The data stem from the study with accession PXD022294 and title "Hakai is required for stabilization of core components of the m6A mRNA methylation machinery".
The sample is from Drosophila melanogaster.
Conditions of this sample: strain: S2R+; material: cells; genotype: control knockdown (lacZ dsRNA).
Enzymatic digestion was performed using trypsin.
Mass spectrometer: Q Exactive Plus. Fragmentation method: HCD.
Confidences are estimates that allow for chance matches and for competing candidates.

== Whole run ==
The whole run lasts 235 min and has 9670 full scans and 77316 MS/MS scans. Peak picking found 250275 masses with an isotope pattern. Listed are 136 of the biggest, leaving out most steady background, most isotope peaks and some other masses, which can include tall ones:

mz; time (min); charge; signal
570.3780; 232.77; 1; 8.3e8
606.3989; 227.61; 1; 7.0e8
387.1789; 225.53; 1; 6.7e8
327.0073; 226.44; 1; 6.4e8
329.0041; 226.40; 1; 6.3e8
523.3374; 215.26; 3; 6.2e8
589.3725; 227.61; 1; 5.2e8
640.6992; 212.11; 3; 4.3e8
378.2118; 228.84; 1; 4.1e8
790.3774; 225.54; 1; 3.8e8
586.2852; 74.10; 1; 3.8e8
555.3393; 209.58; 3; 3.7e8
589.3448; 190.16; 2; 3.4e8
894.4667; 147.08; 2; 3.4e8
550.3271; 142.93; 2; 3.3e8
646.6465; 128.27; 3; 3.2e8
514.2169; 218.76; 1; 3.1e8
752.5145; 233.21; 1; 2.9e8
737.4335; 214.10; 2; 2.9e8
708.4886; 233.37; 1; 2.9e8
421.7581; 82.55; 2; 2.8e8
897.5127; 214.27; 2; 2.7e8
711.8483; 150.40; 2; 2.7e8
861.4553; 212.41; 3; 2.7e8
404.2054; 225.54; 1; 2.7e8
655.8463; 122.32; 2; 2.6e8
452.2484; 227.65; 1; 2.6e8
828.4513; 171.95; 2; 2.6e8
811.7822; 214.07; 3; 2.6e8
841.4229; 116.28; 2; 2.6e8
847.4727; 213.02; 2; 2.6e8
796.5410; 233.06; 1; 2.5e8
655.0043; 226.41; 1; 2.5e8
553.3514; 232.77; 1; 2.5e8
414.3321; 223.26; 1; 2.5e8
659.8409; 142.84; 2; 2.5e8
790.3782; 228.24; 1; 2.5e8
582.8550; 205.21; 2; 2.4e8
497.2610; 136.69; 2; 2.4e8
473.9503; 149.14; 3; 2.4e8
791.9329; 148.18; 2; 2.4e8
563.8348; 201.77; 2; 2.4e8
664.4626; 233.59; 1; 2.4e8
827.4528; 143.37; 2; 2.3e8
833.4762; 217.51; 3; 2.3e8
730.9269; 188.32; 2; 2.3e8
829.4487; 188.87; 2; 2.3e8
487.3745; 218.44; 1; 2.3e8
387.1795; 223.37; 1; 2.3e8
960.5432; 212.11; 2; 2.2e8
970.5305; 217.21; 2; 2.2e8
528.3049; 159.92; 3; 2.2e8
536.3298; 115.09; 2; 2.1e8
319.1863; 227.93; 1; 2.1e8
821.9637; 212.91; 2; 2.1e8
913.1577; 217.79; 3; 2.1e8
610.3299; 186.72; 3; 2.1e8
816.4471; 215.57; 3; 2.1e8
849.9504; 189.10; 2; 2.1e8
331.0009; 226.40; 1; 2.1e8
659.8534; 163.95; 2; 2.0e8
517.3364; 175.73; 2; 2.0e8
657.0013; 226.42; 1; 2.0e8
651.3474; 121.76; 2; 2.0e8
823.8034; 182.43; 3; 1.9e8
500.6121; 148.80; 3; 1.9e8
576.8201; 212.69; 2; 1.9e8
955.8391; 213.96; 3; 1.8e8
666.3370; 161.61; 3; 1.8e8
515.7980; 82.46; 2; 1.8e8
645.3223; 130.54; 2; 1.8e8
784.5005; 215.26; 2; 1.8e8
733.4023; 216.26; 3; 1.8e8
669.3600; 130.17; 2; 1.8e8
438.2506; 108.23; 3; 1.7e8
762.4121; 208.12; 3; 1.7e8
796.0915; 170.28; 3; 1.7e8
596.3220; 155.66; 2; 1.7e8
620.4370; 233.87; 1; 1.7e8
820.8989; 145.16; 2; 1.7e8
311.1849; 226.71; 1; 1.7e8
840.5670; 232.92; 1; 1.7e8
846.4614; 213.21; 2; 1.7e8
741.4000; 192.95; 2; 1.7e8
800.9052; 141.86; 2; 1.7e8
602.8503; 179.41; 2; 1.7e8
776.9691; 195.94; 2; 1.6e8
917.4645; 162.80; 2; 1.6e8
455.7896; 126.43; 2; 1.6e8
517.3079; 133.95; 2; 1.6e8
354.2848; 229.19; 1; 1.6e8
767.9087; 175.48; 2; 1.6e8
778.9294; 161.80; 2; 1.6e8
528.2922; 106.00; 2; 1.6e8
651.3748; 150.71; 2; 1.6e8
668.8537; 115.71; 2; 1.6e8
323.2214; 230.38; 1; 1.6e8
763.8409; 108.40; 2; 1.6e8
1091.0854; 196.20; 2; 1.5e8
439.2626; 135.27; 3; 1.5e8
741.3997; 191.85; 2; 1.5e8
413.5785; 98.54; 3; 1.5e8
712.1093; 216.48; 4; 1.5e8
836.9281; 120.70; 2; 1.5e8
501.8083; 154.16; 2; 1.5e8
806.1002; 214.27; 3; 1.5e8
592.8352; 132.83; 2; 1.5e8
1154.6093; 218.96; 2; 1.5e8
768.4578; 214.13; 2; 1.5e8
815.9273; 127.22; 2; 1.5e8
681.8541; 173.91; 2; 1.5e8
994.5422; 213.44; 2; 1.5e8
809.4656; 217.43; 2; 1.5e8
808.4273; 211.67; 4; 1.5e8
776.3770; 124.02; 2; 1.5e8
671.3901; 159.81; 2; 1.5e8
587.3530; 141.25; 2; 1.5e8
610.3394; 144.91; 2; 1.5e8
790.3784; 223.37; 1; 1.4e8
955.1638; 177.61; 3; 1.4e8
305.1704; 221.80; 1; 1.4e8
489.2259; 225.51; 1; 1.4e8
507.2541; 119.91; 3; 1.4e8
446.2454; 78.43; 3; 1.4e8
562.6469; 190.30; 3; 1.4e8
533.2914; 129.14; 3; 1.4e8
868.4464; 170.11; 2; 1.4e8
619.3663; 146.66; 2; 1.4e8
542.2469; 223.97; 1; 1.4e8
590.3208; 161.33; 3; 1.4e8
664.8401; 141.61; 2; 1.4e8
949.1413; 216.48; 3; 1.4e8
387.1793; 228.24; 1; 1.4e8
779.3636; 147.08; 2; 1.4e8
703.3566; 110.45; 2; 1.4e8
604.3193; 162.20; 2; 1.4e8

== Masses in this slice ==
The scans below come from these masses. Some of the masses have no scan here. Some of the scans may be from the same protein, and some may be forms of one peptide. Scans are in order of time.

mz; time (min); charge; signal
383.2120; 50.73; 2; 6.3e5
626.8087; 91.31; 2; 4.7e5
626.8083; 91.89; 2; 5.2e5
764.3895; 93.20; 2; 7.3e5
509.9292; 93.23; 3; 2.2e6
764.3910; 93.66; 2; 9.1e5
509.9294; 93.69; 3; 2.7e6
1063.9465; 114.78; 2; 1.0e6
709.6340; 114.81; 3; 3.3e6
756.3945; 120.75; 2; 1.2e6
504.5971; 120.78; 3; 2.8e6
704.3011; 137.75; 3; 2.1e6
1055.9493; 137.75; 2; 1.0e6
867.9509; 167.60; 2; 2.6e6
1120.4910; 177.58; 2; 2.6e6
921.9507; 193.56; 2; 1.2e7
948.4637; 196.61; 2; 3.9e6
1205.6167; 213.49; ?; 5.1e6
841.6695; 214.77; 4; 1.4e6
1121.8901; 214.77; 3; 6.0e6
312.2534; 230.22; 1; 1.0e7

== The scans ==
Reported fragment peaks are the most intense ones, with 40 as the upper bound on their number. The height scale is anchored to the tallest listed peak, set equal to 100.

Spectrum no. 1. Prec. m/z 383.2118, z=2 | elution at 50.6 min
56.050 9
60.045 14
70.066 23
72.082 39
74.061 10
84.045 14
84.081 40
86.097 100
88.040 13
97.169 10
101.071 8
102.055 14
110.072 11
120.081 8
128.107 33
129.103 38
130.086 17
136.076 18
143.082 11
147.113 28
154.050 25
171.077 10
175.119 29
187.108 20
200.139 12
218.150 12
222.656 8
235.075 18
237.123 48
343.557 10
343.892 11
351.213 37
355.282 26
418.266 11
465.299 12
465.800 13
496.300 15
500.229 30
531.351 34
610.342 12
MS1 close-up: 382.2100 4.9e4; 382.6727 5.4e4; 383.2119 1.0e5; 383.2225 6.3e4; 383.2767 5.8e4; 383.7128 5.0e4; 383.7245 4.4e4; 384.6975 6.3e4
Best match: SM(+15.99)LSLAK
Reliability: firm
Protein: Nuclear pore complex protein Nup133 (Nup133, Q9VCW3)
Labelled peaks:
147.113  y1
218.150  y2
418.266  y4
531.351  y5
235.075  b2
129.103  y1-H2O
130.086  y1-NH3
200.139  y2-H2O
171.077  b2-CH4SO
60.045  a1
351.213  p-CH4SO++
84.081  imm. K-NH3
86.097  imm. L/I

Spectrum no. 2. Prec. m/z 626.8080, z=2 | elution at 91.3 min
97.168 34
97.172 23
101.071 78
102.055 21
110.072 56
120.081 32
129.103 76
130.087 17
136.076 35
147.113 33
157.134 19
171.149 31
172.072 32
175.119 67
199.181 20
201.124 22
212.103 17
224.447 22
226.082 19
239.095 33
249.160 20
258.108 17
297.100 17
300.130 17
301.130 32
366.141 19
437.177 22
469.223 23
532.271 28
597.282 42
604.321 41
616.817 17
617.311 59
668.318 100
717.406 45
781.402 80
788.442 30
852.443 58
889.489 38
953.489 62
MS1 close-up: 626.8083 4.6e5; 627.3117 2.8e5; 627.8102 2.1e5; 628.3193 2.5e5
Best match: GNQTALAQFM(+15.99)R
Reliability: firm
Protein: Nuclear pore complex protein Nup133 (Nup133, Q9VCW3)
Labelled peaks:
175.119  y1
469.223  y3
597.282  y4
668.318  y5
781.402  y6
852.443  y7
953.489  y8
172.072  b2
300.130  b3
604.321  y5-CH4SO
717.406  y6-CH4SO
788.442  y7-CH4SO
889.489  y8-CH4SO
532.271  y9-H2O++
101.071  imm. Q
120.081  imm. F

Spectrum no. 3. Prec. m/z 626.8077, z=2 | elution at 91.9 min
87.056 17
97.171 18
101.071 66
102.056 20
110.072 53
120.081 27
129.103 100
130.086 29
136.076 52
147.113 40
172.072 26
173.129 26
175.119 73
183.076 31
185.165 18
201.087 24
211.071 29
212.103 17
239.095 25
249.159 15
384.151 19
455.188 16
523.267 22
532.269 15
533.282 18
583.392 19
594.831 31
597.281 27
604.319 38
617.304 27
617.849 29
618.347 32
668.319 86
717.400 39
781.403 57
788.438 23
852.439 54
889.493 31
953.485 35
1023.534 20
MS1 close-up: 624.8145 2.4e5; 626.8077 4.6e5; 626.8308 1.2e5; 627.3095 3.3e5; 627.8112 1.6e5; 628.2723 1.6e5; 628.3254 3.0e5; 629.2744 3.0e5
Same precursor as scan 2. Recurring here: scan 2's b2, y1, y4, y5, y6, y7 and y8.
Best match: GNQTALAQFM(+15.99)R
Reliability: firm
Protein: Nuclear pore complex protein Nup133 (Nup133, Q9VCW3)
Labelled peaks:
175.119  y1
597.281  y4
668.319  y5
781.403  y6
852.439  y7
953.485  y8
172.072  b2
533.282  y4-CH4SO
604.319  y5-CH4SO
717.400  y6-CH4SO
788.438  y7-CH4SO
889.493  y8-CH4SO
532.269  y9-H2O++
384.151  b4-NH3
455.188  b5-NH3
87.056  imm. N
101.071  imm. Q
120.081  imm. F

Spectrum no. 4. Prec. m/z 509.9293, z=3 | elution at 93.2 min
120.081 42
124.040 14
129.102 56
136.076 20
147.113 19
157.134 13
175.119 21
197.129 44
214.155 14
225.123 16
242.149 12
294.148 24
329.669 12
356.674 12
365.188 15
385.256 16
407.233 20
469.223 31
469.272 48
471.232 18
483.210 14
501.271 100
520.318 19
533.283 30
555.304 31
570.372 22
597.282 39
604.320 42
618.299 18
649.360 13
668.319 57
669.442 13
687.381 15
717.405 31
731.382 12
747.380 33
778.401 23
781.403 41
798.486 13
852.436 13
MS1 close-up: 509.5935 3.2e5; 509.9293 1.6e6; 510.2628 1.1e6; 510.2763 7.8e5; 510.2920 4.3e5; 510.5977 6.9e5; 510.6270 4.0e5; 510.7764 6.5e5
Against scan 2, the neutral mass is about 275.16 Da heavier. Recurring here: scan 2's y1, y3, y4, y5, y6 and y7.
Best match: FKGNQTALAQFM(+15.99)R
Reliability: firm
Protein: Nuclear pore complex protein Nup133 (Nup133, Q9VCW3)
Labelled peaks:
175.119  y1
469.223  y3
597.282  y4
668.319  y5
781.403  y6
852.436  y7
747.380  b7
533.283  y4-CH4SO
604.320  y5-CH4SO
717.405  y6-CH4SO
618.299  y11-NH3++
329.669  b6-H2O++
365.188  b7-H2O++
120.081  imm. F
Probable second peptide in the scan: RANEFIEVGKPLR [z=3] - y3 385.256, b4 471.232, y5 570.372, y6 669.442, b6 731.382, y7 798.486

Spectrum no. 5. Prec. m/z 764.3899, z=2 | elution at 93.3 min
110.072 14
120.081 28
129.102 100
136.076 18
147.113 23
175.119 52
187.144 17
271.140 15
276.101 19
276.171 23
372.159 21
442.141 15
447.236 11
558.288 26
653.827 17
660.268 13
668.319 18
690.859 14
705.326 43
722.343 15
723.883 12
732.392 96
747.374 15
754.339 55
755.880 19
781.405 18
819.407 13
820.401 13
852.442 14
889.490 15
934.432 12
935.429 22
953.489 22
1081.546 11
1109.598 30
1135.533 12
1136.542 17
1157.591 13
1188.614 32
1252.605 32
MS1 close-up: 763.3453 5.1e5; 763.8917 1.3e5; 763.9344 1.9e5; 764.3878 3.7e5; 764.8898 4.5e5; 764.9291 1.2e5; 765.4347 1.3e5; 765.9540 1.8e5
Same neutral mass as scan 4, at another charge and at about the same time. The peaks in common include that scan's b7, y1, y5, y6 and y7.
Best match: FKGNQTALAQFM(+15.99)R
Reliability: firm
Protein: Nuclear pore complex protein Nup133 (Nup133, Q9VCW3)
Labelled peaks:
175.119  y1
668.319  y5
781.405  y6
852.442  y7
953.489  y8
1081.546  y9
1252.605  y11
690.859  y12++
276.171  b2
447.236  b4
747.374  b7
889.490  y8-CH4SO
1188.614  b11-H2O
732.392  p-CH4SO++
755.880  p-NH3++
120.081  imm. F

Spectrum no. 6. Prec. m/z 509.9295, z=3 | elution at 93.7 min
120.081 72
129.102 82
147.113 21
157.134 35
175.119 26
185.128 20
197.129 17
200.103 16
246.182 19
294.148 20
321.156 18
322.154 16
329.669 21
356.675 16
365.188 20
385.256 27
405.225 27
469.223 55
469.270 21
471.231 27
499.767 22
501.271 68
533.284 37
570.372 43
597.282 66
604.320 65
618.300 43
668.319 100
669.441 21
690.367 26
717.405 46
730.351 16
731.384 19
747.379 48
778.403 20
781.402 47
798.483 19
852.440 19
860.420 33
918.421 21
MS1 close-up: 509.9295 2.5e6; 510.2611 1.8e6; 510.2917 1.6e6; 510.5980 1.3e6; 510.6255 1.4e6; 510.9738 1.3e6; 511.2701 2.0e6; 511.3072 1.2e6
Same precursor as scan 4 and at about the same time. Shared peaks include that scan's b7, y1, y3, y4, y5, y6 and y7.
Best match: FKGNQTALAQFM(+15.99)R
Reliability: firm
Protein: Nuclear pore complex protein Nup133 (Nup133, Q9VCW3)
Labelled peaks:
175.119  y1
322.154  y2
469.223  y3
597.282  y4
668.319  y5
781.402  y6
852.440  y7
747.379  b7
405.225  y3-CH4SO
533.284  y4-CH4SO
604.320  y5-CH4SO
717.405  y6-CH4SO
618.300  y11-NH3++
329.669  b6-H2O++
730.351  b7-NH3
365.188  b7-H2O++
157.134  int AL-CO
185.128  int AL
200.103  int AQ
120.081  imm. F
Probable second peptide in the scan: RANEFIEVGKPLR [z=3] - y3 385.256, b4 471.231, y5 570.372, y6 669.441, b6 731.384, y7 798.483

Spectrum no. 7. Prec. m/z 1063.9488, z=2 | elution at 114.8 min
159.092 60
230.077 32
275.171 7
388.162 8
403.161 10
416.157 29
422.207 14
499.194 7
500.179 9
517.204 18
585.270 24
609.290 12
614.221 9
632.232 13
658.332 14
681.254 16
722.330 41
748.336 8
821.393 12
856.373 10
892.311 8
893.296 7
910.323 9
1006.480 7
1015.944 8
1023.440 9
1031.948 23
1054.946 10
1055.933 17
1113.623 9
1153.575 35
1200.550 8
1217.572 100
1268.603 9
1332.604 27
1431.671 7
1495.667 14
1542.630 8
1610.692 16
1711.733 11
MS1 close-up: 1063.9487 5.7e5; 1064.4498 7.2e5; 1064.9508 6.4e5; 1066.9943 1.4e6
Best match: DNWTDYDPNNAVHYM(+15.99)QK
Reliability: firm
Protein: Nuclear pore complex protein Nup133 (Nup133, Q9VCW3)
Labelled peaks:
275.171  y2
422.207  y3
585.270  y4
722.330  y5
821.393  y6
1006.480  y8
1217.572  y10
609.290  y10++
1332.604  y11
1495.667  y12
748.336  y12++
1610.692  y13
1711.733  y14
856.373  y14++
230.077  b2
416.157  b3
517.204  b4
632.232  b5
910.323  b7
1542.630  b13
658.332  y5-CH4SO
1153.575  y10-CH4SO
1200.550  y10-NH3
1268.603  y11-CH4SO
1431.671  y12-CH4SO
499.194  b4-H2O
500.179  b4-NH3
614.221  b5-H2O
892.311  b7-H2O
893.296  b7-NH3
388.162  a3
1031.948  p-CH4SO++
1054.946  p-H2O++
403.161  int WTD
159.092  imm. W

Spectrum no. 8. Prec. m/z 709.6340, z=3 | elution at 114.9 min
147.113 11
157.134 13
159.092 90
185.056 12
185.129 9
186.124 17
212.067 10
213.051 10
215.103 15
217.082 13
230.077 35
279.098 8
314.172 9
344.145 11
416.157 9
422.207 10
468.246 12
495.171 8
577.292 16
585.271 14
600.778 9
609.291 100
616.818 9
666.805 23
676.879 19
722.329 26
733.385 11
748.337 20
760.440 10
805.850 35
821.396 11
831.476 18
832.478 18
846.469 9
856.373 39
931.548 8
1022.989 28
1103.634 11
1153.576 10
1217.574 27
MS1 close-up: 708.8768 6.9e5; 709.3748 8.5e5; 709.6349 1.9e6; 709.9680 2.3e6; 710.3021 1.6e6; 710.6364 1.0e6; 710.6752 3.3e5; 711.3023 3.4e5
The same neutral mass as scan 7, in a different charge state and at about the same time. The peaks in common include that scan's y3, y4, y5, y6, y10, y10++, y12++ and y14++.
Best match: DNWTDYDPNNAVHYM(+15.99)QK
Reliability: firm
Protein: Nuclear pore complex protein Nup133 (Nup133, Q9VCW3)
Labelled peaks:
147.113  y1
422.207  y3
585.271  y4
722.329  y5
821.396  y6
1217.574  y10
609.291  y10++
666.805  y11++
748.337  y12++
805.850  y13++
856.373  y14++
230.077  b2
416.157  b3
1153.576  y10-CH4SO
577.292  y10-CH4SO++
600.778  y10-NH3++
212.067  b2-H2O
213.051  b2-NH3
217.082  int TD
279.098  int DY
495.171  int TDYD
159.092  imm. W

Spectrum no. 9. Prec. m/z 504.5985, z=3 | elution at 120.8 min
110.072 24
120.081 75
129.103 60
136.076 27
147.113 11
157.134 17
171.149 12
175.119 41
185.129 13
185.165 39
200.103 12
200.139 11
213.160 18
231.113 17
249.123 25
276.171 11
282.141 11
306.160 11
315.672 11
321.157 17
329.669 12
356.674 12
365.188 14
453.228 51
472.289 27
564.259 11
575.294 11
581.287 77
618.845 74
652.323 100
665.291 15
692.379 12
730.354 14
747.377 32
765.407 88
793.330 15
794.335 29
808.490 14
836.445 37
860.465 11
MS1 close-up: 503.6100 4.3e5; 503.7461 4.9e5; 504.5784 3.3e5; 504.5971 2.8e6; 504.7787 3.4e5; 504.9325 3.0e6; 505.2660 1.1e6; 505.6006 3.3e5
Compared with scan 5, this peptide measures about 15.99 Da lighter. Shared peaks include that scan's b2, b7 and y1. Moved by the same mass: scan 5's y5 to 652.323, y6 to 765.407, y7 to 836.445.
Best match: FKGNQTALAQFMR
Reliability: firm
Protein: Nuclear pore complex protein Nup133 (Nup133, Q9VCW3)
Labelled peaks:
175.119  y1
306.160  y2
453.228  y3
581.287  y4
652.323  y5
765.407  y6
836.445  y7
276.171  b2
575.294  b5
747.377  b7
860.465  b8
564.259  y4-NH3
329.669  b6-H2O++
730.354  b7-NH3
365.188  b7-H2O++
157.134  int AL-CO
185.129  int AL
200.103  int AQ
120.081  imm. F

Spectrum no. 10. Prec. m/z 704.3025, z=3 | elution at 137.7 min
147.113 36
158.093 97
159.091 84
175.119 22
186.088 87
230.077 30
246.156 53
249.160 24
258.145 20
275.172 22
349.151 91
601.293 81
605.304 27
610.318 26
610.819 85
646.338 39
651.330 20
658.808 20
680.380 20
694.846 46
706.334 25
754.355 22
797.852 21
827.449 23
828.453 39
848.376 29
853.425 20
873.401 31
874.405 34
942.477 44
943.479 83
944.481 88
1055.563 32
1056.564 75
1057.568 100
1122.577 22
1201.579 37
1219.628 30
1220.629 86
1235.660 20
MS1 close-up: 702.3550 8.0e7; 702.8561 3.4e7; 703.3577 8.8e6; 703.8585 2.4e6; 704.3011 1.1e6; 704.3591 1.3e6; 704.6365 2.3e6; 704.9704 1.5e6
Against scan 8, the neutral mass is about 15.99 Da lighter. Recurring here: scan 8's b2 and y1. Moved by the same mass, divided by the ion's charge: scan 8's y5 to 706.334, y10 to 1201.579, y10++ to 601.293, y11++ to 658.808, y13++ to 797.852.
Best match: DNWTDYDPNNAVHYMQK
Reliability: firm
Protein: Nuclear pore complex protein Nup133 (Nup133, Q9VCW3)
Labelled peaks:
147.113  y1
275.172  y2
706.334  y5
1201.579  y10
601.293  y10++
658.808  y11++
797.852  y13++
848.376  y14++
230.077  b2
258.145  y2-NH3
159.091  imm. W

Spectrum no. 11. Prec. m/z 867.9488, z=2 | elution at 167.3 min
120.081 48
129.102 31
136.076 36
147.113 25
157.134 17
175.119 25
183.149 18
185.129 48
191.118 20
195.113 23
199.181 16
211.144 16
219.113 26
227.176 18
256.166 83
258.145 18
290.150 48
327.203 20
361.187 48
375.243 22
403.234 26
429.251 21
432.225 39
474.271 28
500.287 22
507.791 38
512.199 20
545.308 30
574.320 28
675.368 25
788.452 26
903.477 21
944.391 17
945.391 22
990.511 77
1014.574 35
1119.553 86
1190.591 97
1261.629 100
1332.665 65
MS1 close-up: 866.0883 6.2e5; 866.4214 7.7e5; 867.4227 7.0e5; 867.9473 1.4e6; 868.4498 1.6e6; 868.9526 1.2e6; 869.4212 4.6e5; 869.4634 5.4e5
Best match: LAAFAAAESDLTAQVEK
Reliability: firm
Protein: Nuclear pore complex protein Nup133 (Nup133, Q9VCW3)
Labelled peaks:
147.113  y1
574.320  y5
675.368  y6
788.452  y7
903.477  y8
990.511  y9
1119.553  y10
1190.591  y11
1261.629  y12
1332.665  y13
185.129  b2
256.166  b3
403.234  b4
474.271  b5
545.308  b6
129.102  y1-H2O
258.145  y2-H2O
157.134  a2
191.118  int AF-CO
219.113  int AF
290.150  int AAF
361.187  int AAFA
120.081  imm. F

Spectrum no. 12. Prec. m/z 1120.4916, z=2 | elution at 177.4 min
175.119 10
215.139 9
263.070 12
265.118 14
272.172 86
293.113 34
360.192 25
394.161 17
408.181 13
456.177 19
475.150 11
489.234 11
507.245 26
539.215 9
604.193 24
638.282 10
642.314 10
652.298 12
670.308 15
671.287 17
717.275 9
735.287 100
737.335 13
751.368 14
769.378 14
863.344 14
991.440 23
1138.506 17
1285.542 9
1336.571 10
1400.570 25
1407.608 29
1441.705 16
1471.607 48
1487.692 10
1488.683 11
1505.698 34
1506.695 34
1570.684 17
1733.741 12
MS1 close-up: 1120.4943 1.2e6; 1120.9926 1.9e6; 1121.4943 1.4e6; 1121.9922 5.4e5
Best match: LTYEYVADM(+15.99)FKQPDDM(+15.99)EL
Reliability: firm
Protein: Nuclear pore complex protein Nup133 (Nup133, Q9VCW3)
Labelled peaks:
408.181  y3
735.287  y6
863.344  y7
991.440  y8
1138.506  y9
1285.542  y10
1400.570  y11
1471.607  y12
1570.684  y13
1733.741  y14
215.139  b2
507.245  b4
670.308  b5
769.378  b6
1505.698  b12
671.287  y6-CH4SO
717.275  y6-H2O
1336.571  y11-CH4SO
1407.608  y12-CH4SO
360.192  b3-H2O
489.234  b4-H2O
652.298  b5-H2O
751.368  b6-H2O
1441.705  b12-CH4SO
1487.692  b12-H2O
1488.683  b12-NH3
642.314  a5
263.070  int DM(+15.99)
265.118  int TY
293.113  int YE
394.161  int TYE
456.177  int YEY
475.150  int PDDM(+15.99)
604.193  int PDDM(+15.99)E
1506.695  b12 M+1

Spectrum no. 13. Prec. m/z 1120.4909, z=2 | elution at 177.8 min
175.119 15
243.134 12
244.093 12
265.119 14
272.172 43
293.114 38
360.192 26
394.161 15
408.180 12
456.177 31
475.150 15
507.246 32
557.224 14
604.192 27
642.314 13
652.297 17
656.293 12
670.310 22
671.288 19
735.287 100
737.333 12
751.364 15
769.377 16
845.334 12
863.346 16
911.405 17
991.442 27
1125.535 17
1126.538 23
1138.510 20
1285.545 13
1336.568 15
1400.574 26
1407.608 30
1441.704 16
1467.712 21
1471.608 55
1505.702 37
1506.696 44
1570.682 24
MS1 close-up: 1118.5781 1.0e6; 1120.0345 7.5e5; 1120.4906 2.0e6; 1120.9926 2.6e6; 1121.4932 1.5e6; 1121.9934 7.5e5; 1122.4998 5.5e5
Same precursor as scan 12 and at about the same time. The peaks in common include that scan's y6, y7, y8, y9, y10, y11, y12 and y13.
Best match: LTYEYVADM(+15.99)FKQPDDM(+15.99)EL
Reliability: firm
Protein: Nuclear pore complex protein Nup133 (Nup133, Q9VCW3)
Labelled peaks:
408.180  y3
735.287  y6
863.346  y7
991.442  y8
1138.510  y9
1285.545  y10
1400.574  y11
1471.608  y12
1570.682  y13
507.246  b4
670.310  b5
769.377  b6
1505.702  b12
243.134  y2-H2O
671.288  y6-CH4SO
845.334  y7-H2O
1336.568  y11-CH4SO
1407.608  y12-CH4SO
360.192  b3-H2O
652.297  b5-H2O
751.364  b6-H2O
1441.704  b12-CH4SO
642.314  a5
265.119  int TY
293.114  int YE
394.161  int TYE
456.177  int YEY
475.150  int PDDM(+15.99)
557.224  int TYEY
604.192  int PDDM(+15.99)E
1506.696  b12 M+1

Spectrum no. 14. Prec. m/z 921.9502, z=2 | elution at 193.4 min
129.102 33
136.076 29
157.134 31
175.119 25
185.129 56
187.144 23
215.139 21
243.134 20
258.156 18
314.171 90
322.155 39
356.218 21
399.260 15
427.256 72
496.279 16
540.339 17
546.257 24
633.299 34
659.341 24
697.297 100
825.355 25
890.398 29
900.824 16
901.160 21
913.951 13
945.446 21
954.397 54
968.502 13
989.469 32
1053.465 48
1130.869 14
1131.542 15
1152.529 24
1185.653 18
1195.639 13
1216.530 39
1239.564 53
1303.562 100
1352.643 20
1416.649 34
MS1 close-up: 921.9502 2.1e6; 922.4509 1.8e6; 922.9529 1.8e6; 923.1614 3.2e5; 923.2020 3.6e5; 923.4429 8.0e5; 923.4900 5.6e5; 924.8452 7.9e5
Best match: ALELLSYVEQPYDM(+15.99)R
Reliability: firm
Protein: Nuclear pore complex protein Nup133 (Nup133, Q9VCW3)
Labelled peaks:
175.119  y1
322.155  y2
697.297  y5
825.355  y6
954.397  y7
1053.465  y8
1216.530  y9
1303.562  y10
1416.649  y11
185.129  b2
314.171  b3
427.256  b4
540.339  b5
258.156  y2-CH4SO
633.299  y5-CH4SO
890.398  y7-CH4SO
989.469  y8-CH4SO
1152.529  y9-CH4SO
1239.564  y10-CH4SO
1352.643  y11-CH4SO
157.134  a2
399.260  a4
215.139  int LE-CO
243.134  int LE
356.218  int LEL
136.076  imm. Y

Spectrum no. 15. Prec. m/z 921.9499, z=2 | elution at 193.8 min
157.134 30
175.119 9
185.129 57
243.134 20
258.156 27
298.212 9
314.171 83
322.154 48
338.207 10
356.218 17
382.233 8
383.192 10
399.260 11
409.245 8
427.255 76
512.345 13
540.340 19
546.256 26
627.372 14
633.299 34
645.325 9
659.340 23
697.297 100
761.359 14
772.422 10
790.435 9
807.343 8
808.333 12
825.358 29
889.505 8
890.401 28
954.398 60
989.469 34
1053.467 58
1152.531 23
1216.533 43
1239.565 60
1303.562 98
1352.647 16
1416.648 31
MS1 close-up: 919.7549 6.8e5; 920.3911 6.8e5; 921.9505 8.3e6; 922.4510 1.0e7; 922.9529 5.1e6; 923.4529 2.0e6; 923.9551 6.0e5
Same precursor as scan 14 and at about the same time. The peaks in common include scan 14's y2, y5, y6, y7, y8, y9, y10 and y11.
Best match: ALELLSYVEQPYDM(+15.99)R
Reliability: firm
Protein: Nuclear pore complex protein Nup133 (Nup133, Q9VCW3)
Labelled peaks:
175.119  y1
322.154  y2
697.297  y5
825.358  y6
954.398  y7
1053.467  y8
1216.533  y9
1303.562  y10
1416.648  y11
185.129  b2
314.171  b3
427.255  b4
540.340  b5
627.372  b6
790.435  b7
889.505  b8
258.156  y2-CH4SO
633.299  y5-CH4SO
761.359  y6-CH4SO
807.343  y6-H2O
808.333  y6-NH3
890.401  y7-CH4SO
989.469  y8-CH4SO
1152.531  y9-CH4SO
1239.565  y10-CH4SO
1352.647  y11-CH4SO
409.245  b4-H2O
772.422  b7-H2O
157.134  a2
399.260  a4
512.345  a5
243.134  int LE
338.207  int LEL-H2O
356.218  int LEL

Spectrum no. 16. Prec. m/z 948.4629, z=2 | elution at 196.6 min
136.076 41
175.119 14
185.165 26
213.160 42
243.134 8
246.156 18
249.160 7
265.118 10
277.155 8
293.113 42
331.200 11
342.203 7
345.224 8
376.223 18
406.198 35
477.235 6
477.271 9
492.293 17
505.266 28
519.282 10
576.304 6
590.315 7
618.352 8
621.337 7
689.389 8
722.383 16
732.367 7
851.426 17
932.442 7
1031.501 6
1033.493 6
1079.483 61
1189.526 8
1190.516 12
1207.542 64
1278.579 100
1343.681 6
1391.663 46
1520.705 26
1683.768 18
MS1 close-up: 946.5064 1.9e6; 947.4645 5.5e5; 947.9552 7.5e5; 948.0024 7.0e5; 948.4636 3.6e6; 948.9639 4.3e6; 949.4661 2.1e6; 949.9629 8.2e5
Best match: VLYELAQC(+125.05)ETEFVAR
Reliability: firm
Protein: Nuclear pore complex protein Nup133 (Nup133, Q9VCW3)
Labelled peaks:
175.119  y1
246.156  y2
345.224  y3
492.293  y4
621.337  y5
722.383  y6
851.426  y7
1079.483  y8
1207.542  y9
1278.579  y10
1391.663  y11
1520.705  y12
1683.768  y13
213.160  b2
376.223  b3
505.266  b4
618.352  b5
689.389  b6
1189.526  y9-H2O
1190.516  y9-NH3
185.165  a2
477.271  a4
243.134  int EL
249.160  int LY-CO
265.118  int YE-CO
277.155  int LY
293.113  int YE
406.198  int LYE
477.235  int YELA
519.282  int LYEL
136.076  imm. Y

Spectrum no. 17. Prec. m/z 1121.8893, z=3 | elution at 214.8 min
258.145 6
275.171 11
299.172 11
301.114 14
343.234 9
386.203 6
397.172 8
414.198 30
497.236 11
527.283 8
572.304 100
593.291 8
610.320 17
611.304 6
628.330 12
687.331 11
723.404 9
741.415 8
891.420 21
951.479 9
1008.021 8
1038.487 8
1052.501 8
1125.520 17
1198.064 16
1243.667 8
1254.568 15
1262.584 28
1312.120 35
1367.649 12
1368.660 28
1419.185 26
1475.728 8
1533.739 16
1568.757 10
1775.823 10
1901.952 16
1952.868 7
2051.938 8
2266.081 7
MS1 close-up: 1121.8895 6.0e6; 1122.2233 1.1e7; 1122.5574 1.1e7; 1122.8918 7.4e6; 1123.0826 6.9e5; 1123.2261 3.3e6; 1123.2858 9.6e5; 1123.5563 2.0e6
Best match: INADLTLVEYQSQLGHDVLESFGFDPAEQK
Reliability: firm
Protein: Nuclear pore complex protein Nup133 (Nup133, Q9VCW3)
Labelled peaks:
275.171  y2
572.304  y5
687.331  y6
891.420  y8
1038.487  y9
1125.520  y10
1254.568  y11
1367.649  y12
1775.823  y16
1052.501  y19++
1198.064  y21++
1262.584  y22++
1312.120  y23++
1368.660  y24++
1419.185  y25++
1568.757  y28++
299.172  b3
414.198  b4
527.283  b5
628.330  b6
741.415  b7
1475.728  b13
258.145  y2-NH3
386.203  y3-H2O
397.172  b4-NH3
610.320  b6-H2O
611.304  b6-NH3
723.404  b7-H2O
301.114  int NAD

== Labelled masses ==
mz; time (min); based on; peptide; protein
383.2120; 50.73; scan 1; SM(+15.99)LSLAK; Nup133
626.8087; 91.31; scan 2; GNQTALAQFM(+15.99)R; Nup133
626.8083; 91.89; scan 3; GNQTALAQFM(+15.99)R; Nup133
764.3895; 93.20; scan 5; FKGNQTALAQFM(+15.99)R; Nup133
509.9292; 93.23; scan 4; FKGNQTALAQFM(+15.99)R; Nup133
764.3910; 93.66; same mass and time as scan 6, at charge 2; FKGNQTALAQFM(+15.99)R; Nup133
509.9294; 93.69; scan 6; FKGNQTALAQFM(+15.99)R; Nup133
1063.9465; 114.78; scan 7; DNWTDYDPNNAVHYM(+15.99)QK; Nup133
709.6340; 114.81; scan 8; DNWTDYDPNNAVHYM(+15.99)QK; Nup133
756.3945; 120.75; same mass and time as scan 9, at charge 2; FKGNQTALAQFMR; Nup133
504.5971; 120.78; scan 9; FKGNQTALAQFMR; Nup133
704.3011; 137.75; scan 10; DNWTDYDPNNAVHYMQK; Nup133
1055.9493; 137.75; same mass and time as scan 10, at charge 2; DNWTDYDPNNAVHYMQK; Nup133
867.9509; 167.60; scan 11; LAAFAAAESDLTAQVEK; Nup133
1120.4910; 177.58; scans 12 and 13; LTYEYVADM(+15.99)FKQPDDM(+15.99)EL; Nup133
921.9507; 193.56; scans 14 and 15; ALELLSYVEQPYDM(+15.99)R; Nup133
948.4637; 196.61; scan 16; VLYELAQC(+125.05)ETEFVAR; Nup133
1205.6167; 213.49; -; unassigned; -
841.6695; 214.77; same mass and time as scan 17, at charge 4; INADLTLVEYQSQLGHDVLESFGFDPAEQK; Nup133
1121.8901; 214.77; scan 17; INADLTLVEYQSQLGHDVLESFGFDPAEQK; Nup133
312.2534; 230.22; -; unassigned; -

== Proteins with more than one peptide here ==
- Scans 1, 2, 3, 4, 5, 6, 7, 8, 9, 10, 11, 12, 13, 14, 15, 16 and 17: 9 peptides of Nuclear pore complex protein Nup133 (Nup133, Q9VCW3). These scans cover residues 963-975, 997-1011, 1014-1067, 1094-1108, 1119-1135 and 1183-1200 of its 1200 residues.